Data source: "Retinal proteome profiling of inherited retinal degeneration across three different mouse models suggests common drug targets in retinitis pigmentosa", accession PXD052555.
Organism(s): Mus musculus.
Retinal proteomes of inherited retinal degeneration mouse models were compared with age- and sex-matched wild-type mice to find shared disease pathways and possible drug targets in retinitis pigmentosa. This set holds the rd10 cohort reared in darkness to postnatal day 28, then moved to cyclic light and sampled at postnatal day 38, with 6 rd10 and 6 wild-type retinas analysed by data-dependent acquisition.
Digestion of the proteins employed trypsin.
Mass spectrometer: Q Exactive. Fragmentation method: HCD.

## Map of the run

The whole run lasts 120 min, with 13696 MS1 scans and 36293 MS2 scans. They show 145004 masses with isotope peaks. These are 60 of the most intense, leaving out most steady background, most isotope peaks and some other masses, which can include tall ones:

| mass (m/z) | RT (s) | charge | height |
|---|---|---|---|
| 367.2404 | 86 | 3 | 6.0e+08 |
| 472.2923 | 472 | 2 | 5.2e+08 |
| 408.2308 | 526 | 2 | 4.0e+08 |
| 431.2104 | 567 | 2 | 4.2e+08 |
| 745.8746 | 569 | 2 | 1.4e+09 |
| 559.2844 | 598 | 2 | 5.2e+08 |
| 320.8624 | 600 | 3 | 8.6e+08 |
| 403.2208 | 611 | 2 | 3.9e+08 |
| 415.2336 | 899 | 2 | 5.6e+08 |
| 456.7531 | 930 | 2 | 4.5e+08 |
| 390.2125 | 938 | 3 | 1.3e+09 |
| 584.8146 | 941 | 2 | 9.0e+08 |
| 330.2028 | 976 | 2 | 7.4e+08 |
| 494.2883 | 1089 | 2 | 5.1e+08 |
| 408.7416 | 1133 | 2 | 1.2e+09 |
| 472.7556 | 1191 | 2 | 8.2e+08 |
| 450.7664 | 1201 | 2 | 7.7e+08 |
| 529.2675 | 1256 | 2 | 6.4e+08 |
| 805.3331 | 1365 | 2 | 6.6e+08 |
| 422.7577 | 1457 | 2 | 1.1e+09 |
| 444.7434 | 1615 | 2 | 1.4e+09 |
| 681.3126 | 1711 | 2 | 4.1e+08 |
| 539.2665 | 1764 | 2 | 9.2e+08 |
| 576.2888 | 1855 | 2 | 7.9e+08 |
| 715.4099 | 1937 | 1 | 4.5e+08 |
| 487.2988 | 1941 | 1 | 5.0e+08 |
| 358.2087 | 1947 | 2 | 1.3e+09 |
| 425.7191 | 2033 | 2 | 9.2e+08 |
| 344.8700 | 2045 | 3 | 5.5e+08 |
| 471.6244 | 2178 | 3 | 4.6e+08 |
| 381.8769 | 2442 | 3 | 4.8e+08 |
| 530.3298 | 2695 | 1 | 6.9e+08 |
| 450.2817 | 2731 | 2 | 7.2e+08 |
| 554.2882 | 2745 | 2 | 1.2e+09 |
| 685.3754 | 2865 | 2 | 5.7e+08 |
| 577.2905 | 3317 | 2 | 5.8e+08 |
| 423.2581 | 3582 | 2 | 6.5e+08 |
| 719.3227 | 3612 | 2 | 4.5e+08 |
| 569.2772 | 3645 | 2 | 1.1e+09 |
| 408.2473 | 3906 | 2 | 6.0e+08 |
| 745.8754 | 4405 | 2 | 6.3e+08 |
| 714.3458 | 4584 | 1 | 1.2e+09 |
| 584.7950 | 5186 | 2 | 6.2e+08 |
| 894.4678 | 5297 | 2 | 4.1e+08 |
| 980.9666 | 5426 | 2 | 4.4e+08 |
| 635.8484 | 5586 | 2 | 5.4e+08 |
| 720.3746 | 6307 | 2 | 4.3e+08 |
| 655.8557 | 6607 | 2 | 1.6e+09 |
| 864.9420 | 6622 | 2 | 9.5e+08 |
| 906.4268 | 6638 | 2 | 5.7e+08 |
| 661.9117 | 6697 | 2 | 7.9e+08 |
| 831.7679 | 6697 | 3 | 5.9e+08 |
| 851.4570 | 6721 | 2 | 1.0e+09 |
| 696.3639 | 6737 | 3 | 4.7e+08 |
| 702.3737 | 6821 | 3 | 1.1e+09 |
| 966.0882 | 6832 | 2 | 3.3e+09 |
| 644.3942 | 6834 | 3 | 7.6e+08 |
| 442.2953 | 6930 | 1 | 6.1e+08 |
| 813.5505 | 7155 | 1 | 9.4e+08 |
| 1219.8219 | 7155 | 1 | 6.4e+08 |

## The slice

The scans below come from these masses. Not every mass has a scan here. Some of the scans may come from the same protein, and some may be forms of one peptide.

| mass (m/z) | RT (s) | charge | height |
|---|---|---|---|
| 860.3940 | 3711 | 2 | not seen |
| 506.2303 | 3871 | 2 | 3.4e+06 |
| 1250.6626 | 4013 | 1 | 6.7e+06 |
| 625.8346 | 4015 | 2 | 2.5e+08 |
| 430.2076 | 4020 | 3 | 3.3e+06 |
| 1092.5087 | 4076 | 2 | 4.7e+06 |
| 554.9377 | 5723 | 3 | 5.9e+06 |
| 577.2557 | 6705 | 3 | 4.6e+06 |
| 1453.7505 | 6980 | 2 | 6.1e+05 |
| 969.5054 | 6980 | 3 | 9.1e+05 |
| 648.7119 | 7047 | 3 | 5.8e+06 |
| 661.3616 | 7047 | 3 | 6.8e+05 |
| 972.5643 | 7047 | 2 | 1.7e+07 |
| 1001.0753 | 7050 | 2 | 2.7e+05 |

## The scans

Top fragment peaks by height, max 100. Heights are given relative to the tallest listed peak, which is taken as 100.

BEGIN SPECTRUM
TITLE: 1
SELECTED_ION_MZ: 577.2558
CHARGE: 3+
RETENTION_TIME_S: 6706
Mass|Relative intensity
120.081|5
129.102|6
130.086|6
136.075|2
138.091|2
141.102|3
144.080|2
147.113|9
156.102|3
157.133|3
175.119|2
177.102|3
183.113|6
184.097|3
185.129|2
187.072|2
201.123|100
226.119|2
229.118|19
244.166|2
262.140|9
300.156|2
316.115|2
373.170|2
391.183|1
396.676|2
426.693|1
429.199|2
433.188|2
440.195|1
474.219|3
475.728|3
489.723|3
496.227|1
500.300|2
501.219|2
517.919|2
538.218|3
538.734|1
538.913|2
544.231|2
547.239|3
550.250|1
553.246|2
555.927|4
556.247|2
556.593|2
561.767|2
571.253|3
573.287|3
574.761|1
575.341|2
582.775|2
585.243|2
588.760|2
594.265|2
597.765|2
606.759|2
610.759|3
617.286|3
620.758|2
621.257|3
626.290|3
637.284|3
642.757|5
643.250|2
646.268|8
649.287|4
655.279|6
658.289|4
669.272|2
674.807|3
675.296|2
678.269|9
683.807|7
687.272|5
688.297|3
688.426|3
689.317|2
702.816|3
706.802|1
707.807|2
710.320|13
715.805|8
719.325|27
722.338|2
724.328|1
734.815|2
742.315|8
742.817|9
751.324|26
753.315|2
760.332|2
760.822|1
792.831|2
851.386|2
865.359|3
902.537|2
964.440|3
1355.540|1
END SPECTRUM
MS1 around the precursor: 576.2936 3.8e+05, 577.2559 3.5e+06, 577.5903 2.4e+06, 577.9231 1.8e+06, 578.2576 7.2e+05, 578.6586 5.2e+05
Peak assignments:
147.113 y1 +K
262.140 y2 +D
391.183 y3 +E
538.218 y4 +M(+15.99)
637.284 y5 +V
851.386 y7 +VD
658.289 y11²⁺
715.805 y12²⁺ +D
751.324 y13²⁺ +A
501.219 y13³⁺
538.913 y14³⁺ +L
229.118 b2 +DL
300.156 b3 +A
129.102 y1-H2O
130.086 y1-NH3
373.170 y3-H2O
573.287 y5-CH4SO
474.219 y8-NH3²⁺
626.290 y11-CH4SO²⁺
649.287 y11-H2O²⁺
683.807 y12-CH4SO²⁺
706.802 y12-H2O²⁺
719.325 y13-CH4SO²⁺
742.315 y13-H2O²⁺
742.817 y13-NH3²⁺
201.123 a2
571.253 precursor-H2O³⁺
157.133 internal LA-CO
185.129 internal LA
187.072 internal AD
Best hit: DLADELALVDVM(+15.99)EDK plus a calcium ion in place of two protons (+37.947 Da), site not determined
Match confidence: 90%
From: L-lactate dehydrogenase A chain (Ldha, P06151)

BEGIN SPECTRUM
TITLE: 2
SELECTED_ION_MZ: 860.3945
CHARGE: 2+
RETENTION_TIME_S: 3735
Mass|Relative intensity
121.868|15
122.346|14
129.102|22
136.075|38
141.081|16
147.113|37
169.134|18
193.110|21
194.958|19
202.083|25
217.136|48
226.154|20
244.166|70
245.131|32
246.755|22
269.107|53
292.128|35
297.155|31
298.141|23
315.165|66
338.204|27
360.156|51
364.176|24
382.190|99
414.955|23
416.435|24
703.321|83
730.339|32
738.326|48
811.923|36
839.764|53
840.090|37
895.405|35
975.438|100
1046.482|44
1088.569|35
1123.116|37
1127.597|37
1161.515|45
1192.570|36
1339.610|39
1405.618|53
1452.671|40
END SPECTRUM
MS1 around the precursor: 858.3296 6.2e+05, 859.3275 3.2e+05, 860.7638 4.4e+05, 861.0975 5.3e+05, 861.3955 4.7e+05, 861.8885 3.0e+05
Peak assignments:
147.113 y1 +K
975.438 y9
1046.482 y10 +A
1161.515 y11 +D
1405.618 y13 +PF
703.321 y13²⁺
202.083 b2 +NS
315.165 b3 +L
129.102 y1-H2O
297.155 b3-H2O
298.141 b3-NH3
360.156 internal PFD
Best hit: NSLPFDAPDSSQEGQK
Match confidence: 90%
From: Hyccin 2 (Hycc2, Q8C729)

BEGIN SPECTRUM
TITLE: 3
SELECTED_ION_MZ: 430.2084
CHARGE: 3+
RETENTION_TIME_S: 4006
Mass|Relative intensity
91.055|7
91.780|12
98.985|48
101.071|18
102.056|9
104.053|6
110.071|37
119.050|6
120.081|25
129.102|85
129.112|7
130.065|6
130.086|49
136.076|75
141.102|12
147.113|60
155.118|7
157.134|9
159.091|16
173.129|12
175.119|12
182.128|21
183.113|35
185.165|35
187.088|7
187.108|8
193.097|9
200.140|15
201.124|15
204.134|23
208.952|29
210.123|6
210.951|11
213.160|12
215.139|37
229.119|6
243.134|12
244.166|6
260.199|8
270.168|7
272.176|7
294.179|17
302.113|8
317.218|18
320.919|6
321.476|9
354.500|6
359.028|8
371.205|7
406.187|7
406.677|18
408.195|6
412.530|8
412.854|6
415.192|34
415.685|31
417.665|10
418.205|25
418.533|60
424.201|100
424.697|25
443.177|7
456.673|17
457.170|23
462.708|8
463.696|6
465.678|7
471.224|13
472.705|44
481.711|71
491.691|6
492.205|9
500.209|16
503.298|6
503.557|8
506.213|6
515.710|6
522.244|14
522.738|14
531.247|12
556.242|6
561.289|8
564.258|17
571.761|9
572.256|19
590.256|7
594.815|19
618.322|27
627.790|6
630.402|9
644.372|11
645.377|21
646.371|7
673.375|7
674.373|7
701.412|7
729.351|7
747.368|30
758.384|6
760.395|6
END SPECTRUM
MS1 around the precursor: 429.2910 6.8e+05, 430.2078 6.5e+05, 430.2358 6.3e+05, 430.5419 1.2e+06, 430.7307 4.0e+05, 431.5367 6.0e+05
Peak assignments:
147.113 y1 +K
260.199 y2 +I
424.201 y7²⁺
481.711 y8²⁺ +D
321.476 y8³⁺
531.247 y9²⁺ +V
354.500 y9³⁺
129.102 y1-H2O
130.086 y1-NH3
415.192 y7-H2O²⁺
415.685 y7-NH3²⁺
472.705 y8-H2O²⁺
522.244 y9-H2O²⁺
522.738 y9-NH3²⁺
572.256 y10-NH3²⁺
210.123 b2-H2O
101.071 a1
200.140 a2
136.076 imm. Y
Best hit: QVVDSAYEVIK, carrying a calcium ion in place of two protons (+37.947 Da) at an undetermined site
Match confidence: 90%
From: L-lactate dehydrogenase A chain (Ldha, P06151)

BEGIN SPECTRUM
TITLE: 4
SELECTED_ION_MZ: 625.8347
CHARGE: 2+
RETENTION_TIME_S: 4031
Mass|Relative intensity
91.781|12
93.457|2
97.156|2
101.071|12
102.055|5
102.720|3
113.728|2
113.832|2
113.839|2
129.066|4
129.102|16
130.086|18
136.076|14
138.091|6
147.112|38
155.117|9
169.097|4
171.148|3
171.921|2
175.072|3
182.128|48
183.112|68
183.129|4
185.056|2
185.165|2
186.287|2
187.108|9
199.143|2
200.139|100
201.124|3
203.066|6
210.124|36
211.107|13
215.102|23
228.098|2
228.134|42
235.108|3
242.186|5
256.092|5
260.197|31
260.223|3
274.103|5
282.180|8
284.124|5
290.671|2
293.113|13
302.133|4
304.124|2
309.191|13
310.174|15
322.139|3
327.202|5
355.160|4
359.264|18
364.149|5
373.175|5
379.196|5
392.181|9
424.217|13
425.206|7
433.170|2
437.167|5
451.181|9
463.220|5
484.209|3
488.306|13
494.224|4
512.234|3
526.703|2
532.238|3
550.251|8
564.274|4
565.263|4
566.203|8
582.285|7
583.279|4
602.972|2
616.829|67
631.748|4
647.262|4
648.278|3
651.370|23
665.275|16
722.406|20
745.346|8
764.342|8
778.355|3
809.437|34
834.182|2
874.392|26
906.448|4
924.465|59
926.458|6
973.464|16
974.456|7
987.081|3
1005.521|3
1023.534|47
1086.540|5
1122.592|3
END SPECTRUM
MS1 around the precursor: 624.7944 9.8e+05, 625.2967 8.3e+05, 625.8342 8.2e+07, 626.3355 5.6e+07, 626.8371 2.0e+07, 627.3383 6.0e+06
Peak assignments:
147.112 y1 +K
260.197 y2 +I
359.264 y3 +V
488.306 y4 +E
651.370 y5 +Y
722.406 y6 +A
809.437 y7 +S
924.465 y8 +D
1023.534 y9 +V
1122.592 y10 +V
228.134 b2 +QV
327.202 b3 +V
129.102 y1-H2O
130.086 y1-NH3
242.186 y2-H2O
906.448 y8-H2O
1005.521 y9-H2O
210.124 b2-H2O
211.107 b2-NH3
309.191 b3-H2O
310.174 b3-NH3
424.217 b4-H2O
425.206 b4-NH3
512.234 b5-NH3
582.285 b6-H2O
745.346 b7-H2O
874.392 b8-H2O
973.464 b9-H2O
1086.540 b10-H2O
101.071 a1
200.139 a2
616.829 precursor-H2O²⁺
171.148 internal VV-CO
175.072 internal DS-CO
185.056 internal DS-H2O
187.108 internal VD-CO
199.143 internal VV
203.066 internal DS
215.102 internal VD
235.108 internal AY
256.092 internal DSA-H2O
274.103 internal DSA
284.124 internal VDS-H2O
293.113 internal YE
302.133 internal VDS
322.139 internal SAY
364.149 internal AYE
392.181 internal YEV
437.167 internal DSAY
451.181 internal SAYE
463.220 internal AYEV
102.055 imm. E
136.076 imm. Y
Best hit: QVVDSAYEVIK
Match confidence: 99%
From: L-lactate dehydrogenase A chain (Ldha, P06151)

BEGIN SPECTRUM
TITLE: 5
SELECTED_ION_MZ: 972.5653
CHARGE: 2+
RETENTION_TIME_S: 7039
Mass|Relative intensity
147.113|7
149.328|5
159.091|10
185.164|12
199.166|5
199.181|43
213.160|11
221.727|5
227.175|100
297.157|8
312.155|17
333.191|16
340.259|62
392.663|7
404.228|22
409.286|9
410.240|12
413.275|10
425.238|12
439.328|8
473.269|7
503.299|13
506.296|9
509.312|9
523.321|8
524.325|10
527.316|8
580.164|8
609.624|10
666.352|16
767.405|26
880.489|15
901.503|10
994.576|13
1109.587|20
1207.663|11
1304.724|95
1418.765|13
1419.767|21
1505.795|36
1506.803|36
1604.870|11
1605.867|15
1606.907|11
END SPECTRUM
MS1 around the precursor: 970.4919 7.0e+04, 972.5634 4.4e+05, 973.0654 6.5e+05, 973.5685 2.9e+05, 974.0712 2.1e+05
Peak assignments:
147.113 y1 +K
333.191 y2 +W
404.228 y3 +A
503.299 y4 +V
767.405 y6 +TY
880.489 y7 +L
1207.663 y10 +VDI
1304.724 y11 +P
1418.765 y12 +N
1505.795 y13 +S
1604.870 y14 +V
227.175 b2 +LL
340.259 b3 +I
439.328 b4 +V
199.181 a2
185.164 internal IV-CO
213.160 internal IV
312.155 internal PVD
413.275 internal LIVS
425.238 internal PVDI
159.091 imm. W
1419.767 y12 M+1
1506.803 y13 M+1
1605.867 y14 M+1
Best hit: LLIVSNPVDILTYVAWK
Match confidence: 99%
From: L-lactate dehydrogenase A chain (Ldha, P06151)

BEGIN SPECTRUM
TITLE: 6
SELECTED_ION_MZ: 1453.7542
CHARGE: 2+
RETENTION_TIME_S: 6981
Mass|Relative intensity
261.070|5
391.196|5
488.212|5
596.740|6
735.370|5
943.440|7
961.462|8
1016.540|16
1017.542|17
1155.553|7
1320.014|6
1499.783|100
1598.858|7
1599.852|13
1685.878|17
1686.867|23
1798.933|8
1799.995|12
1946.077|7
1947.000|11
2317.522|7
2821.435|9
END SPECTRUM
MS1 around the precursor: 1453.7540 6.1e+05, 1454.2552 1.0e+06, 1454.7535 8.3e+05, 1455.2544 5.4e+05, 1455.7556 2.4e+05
Peak assignments:
1016.540 y10
1499.783 y14
1598.858 y15 +V
1685.878 y16 +S
1946.077 y18 +FL
391.196 b4
961.462 b9
943.440 b9-H2O
1017.542 y10 M+1
1599.852 y15 M+1
1686.867 y16 M+1
Best hit: GLYGINEDVFLSVPC(+57.02)ILGQNGISDVVK
Match confidence: 60%
Alternatives: something else, 40%
From: L-lactate dehydrogenase A chain (Ldha, P06151), if the peptide is right

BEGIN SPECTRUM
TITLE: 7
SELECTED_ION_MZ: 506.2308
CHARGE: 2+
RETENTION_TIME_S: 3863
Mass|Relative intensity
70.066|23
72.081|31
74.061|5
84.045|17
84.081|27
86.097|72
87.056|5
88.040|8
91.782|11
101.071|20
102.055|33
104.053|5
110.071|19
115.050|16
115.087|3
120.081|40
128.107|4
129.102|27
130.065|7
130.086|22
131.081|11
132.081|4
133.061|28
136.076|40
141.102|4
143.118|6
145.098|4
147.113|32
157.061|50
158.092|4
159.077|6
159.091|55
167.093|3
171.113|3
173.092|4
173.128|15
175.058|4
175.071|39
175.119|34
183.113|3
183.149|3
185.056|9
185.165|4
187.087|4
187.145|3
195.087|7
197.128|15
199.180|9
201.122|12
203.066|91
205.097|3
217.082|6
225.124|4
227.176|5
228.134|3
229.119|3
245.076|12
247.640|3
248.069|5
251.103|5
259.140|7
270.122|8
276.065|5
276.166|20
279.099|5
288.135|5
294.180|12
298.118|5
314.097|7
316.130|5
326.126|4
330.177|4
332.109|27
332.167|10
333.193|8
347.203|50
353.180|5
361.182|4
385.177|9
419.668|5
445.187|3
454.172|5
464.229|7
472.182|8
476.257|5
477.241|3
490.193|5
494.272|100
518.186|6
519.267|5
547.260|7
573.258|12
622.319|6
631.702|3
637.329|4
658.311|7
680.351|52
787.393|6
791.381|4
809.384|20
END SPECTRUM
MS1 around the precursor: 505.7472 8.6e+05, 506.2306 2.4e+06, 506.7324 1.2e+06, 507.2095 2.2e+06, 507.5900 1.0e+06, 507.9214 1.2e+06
Peak assignments:
175.119 y1 +R
276.166 y2 +T
347.203 y3 +A
494.272 y4 +F
247.640 y4²⁺
680.351 y5 +W
203.066 b2 +SD
332.109 b3 +E
518.186 b4 +W
158.092 y1-NH3
259.140 y2-NH3
330.177 y3-NH3
476.257 y4-H2O
477.241 y4-NH3
332.167 y5-NH3²⁺
791.381 y6-H2O
185.056 b2-H2O
314.097 b3-H2O
175.071 a2
490.193 a4
145.098 internal AT-CO
173.092 internal AT
217.082 internal DE-CO
245.076 internal DE
288.135 internal EW-CO
298.118 internal EW-H2O
316.130 internal EW
74.061 imm. T
84.045 imm. E-H2O
88.040 imm. D
102.055 imm. E
120.081 imm. F
159.091 imm. W
Best hit: SDEWFATR
Match confidence: 99%
From: Glyoxalase domain-containing protein 4 (Glod4, Q9CPV4)

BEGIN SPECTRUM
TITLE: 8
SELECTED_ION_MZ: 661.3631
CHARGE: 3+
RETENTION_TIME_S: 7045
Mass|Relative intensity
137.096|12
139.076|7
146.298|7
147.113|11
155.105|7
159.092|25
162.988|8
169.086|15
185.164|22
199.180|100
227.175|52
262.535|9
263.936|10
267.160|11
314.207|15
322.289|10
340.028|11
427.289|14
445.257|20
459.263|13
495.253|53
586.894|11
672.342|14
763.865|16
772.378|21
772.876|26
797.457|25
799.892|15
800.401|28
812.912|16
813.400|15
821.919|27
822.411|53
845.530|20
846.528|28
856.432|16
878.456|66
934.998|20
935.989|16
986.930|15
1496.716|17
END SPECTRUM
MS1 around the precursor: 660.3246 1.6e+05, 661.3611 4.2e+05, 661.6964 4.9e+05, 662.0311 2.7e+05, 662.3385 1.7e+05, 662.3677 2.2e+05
Peak assignments: no ion series assigned
Best hit: no reliable match

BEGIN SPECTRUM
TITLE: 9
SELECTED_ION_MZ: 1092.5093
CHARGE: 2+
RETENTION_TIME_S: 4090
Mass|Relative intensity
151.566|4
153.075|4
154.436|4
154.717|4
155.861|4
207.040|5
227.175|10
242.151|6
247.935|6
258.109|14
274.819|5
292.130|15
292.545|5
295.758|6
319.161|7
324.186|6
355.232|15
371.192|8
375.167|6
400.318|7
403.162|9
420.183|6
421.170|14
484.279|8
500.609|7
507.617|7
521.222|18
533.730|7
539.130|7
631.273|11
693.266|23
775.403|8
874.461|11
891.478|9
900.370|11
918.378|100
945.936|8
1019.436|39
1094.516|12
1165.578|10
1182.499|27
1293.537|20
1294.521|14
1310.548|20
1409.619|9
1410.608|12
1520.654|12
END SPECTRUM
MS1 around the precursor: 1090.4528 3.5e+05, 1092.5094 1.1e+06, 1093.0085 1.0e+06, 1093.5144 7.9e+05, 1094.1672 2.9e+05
Peak assignments:
319.161 y3 +DGK
521.222 y5 +SD
693.266 y7 +GD
918.378 y9 +PQ
1019.436 y10 +T
1182.499 y11 +Y
1310.548 y12 +Q
1409.619 y13 +V
227.175 b2 +IL
355.232 b3 +Q
484.279 b4 +E
775.403 b6 +YQ
874.461 b7 +V
1165.578 b9 +QY
900.370 y9-H2O
1293.537 y12-NH3
1520.654 y14-NH3
242.151 internal LQ
258.109 internal QE
292.130 internal YQ
371.192 internal LQE
403.162 internal QEY-H2O
421.170 internal QEY
Best hit: ILQEYQVQYTPQGDSDDGK
Match confidence: 99%
From: Glutaminase kidney isoform, mitochondrial (Gls, D3Z7P3)

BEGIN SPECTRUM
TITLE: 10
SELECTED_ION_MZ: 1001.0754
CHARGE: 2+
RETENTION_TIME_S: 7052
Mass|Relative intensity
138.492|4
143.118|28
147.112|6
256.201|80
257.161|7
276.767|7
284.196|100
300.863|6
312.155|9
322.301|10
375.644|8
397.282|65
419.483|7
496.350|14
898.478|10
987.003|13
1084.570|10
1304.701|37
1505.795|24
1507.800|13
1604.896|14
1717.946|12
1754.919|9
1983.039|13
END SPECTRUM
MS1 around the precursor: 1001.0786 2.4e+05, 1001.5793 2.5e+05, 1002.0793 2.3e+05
Peak assignments:
147.112 y1 +K
1304.701 y11
1505.795 y13 +SN
1717.946 y15 +IV
284.196 b2 +(+57.02)-LL
397.282 b3 +I
496.350 b4 +V
143.118 a1
256.201 a2
312.155 internal PVD
Best hit: (+57.02)-LLIVSNPVDILTYVAWK
Match confidence: 40%
Alternatives: something else, 60%
From: L-lactate dehydrogenase A chain (Ldha, P06151), if the peptide is right

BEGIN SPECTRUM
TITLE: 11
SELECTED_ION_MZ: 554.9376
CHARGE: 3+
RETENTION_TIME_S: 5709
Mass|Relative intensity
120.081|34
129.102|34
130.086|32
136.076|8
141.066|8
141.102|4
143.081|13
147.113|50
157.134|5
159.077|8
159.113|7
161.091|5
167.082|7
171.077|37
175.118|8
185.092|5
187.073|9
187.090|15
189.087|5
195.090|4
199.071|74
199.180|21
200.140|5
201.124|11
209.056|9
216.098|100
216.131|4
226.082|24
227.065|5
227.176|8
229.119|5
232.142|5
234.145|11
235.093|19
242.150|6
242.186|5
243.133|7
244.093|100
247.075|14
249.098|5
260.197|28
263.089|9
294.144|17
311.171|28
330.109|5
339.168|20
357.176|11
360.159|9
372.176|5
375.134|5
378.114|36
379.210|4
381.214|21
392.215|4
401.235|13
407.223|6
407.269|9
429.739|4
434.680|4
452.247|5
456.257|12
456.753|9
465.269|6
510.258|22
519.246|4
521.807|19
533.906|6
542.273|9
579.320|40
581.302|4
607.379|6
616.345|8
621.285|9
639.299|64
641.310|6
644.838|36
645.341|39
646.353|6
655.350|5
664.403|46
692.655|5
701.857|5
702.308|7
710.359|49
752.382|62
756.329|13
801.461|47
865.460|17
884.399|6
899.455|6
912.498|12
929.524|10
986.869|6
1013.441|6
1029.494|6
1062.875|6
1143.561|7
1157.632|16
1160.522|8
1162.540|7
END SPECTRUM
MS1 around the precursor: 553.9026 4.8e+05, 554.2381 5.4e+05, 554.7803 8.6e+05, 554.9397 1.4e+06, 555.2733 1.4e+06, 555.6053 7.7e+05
Peak assignments:
147.113 y1 +K
260.197 y2 +L
407.269 y3 +F
607.379 y5 +SL
664.403 y6 +G
801.461 y7 +H
401.235 y7²⁺
929.524 y8 +Q
465.269 y8²⁺
521.807 y9²⁺ +L
1157.632 y10 +D
579.320 y10²⁺
644.838 y11²⁺ +M
710.359 y12²⁺ +M
244.093 b2 +(+57.02)-GE
375.134 b3 +M
702.308 b12²⁺
129.102 y1-H2O
130.086 y1-NH3
242.186 y2-H2O
912.498 y8-NH3
456.257 y8-H2O²⁺
456.753 y8-NH3²⁺
226.082 b2-H2O
216.098 a2
195.090 internal HG
201.124 internal SL
229.119 internal DL
235.093 internal MM-CO
242.150 internal LQ
247.075 internal MD
263.089 internal MM
357.176 internal DLQ
360.159 internal MDL
378.114 internal MMD
379.210 internal LQH
120.081 imm. F
645.341 y11²⁺ M+1
Best hit: (+57.02)-GEMMDLQHGSLFLK
Match confidence: 35%
Alternatives: GE(+57.02)MMDLQHGSLFLK, 30%; something else, 35%
From: L-lactate dehydrogenase A chain (Ldha, P06151), if the peptide is right

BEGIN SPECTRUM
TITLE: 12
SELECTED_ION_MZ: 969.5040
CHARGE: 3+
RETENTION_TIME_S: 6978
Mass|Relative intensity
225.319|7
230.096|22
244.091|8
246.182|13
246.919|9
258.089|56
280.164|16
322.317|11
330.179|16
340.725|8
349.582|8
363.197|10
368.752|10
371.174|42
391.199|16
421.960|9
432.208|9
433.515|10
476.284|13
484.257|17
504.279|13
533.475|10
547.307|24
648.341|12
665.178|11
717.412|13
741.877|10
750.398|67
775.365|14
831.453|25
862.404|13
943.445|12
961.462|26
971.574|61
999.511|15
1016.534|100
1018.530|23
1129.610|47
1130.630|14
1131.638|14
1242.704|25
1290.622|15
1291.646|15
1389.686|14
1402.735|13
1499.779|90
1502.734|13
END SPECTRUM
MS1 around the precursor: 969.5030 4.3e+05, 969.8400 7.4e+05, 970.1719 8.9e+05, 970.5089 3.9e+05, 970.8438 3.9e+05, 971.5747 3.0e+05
Peak assignments:
246.182 y2 +VK
547.307 y5 +SDV
717.412 y7 +GI
831.453 y8 +N
1016.534 y10 +GQ
1129.610 y11 +L
1242.704 y12 +I
1402.735 y13 +C(+57.02)
1499.779 y14 +P
750.398 y14²⁺
391.199 b4
504.279 b5 +I
862.404 b8 +NED
961.462 b9 +V
999.511 y10-NH3
741.877 y14-NH3²⁺
943.445 b9-H2O
1290.622 b12-H2O
1389.686 b13-H2O
476.284 a5
230.096 internal PC(+57.02)-CO
244.091 internal NE
258.089 internal PC(+57.02)
371.174 internal PC(+57.02)I
484.257 internal PC(+57.02)IL
Best hit: GLYGINEDVFLSVPC(+57.02)ILGQNGISDVVK
Match confidence: 99%
From: L-lactate dehydrogenase A chain (Ldha, P06151)

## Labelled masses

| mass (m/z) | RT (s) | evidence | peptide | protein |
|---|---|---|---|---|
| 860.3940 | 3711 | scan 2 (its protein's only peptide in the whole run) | NSLPFDAPDSSQEGQK | Hycc2 (rests on one peptide) |
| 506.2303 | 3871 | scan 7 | SDEWFATR | Glod4 |
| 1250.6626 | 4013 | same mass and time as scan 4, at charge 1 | QVVDSAYEVIK | Ldha |
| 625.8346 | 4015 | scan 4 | QVVDSAYEVIK | Ldha |
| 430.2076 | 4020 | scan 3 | QVVDSAYEVIK plus a calcium ion in place of two protons (+37.947 Da), site not determined | Ldha |
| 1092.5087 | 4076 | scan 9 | ILQEYQVQYTPQGDSDDGK | Gls |
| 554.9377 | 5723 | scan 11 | (+57.02)-GEMMDLQHGSLFLK (only a guess) | Ldha, if the peptide is right |
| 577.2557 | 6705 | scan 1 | DLADELALVDVM(+15.99)EDK, carrying a calcium ion in place of two protons (+37.947 Da) at an undetermined site | Ldha |
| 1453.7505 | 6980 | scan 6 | GLYGINEDVFLSVPC(+57.02)ILGQNGISDVVK (uncertain) | Ldha, if the peptide is right |
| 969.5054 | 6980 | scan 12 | GLYGINEDVFLSVPC(+57.02)ILGQNGISDVVK | Ldha |
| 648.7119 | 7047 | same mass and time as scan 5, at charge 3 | LLIVSNPVDILTYVAWK | Ldha |
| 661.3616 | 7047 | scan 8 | unknown | - |
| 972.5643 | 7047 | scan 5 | LLIVSNPVDILTYVAWK | Ldha |
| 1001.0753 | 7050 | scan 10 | (+57.02)-LLIVSNPVDILTYVAWK (only a guess) | Ldha, if the peptide is right |

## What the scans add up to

- Scans 1, 3, 4, 5 and 12: 4 peptides of L-lactate dehydrogenase A chain (Ldha, P06151). These scans cover residues 43-57, 133-149, 233-243 and 279-305 of its 332 residues. Scans 6, 10 and 11 may belong here too.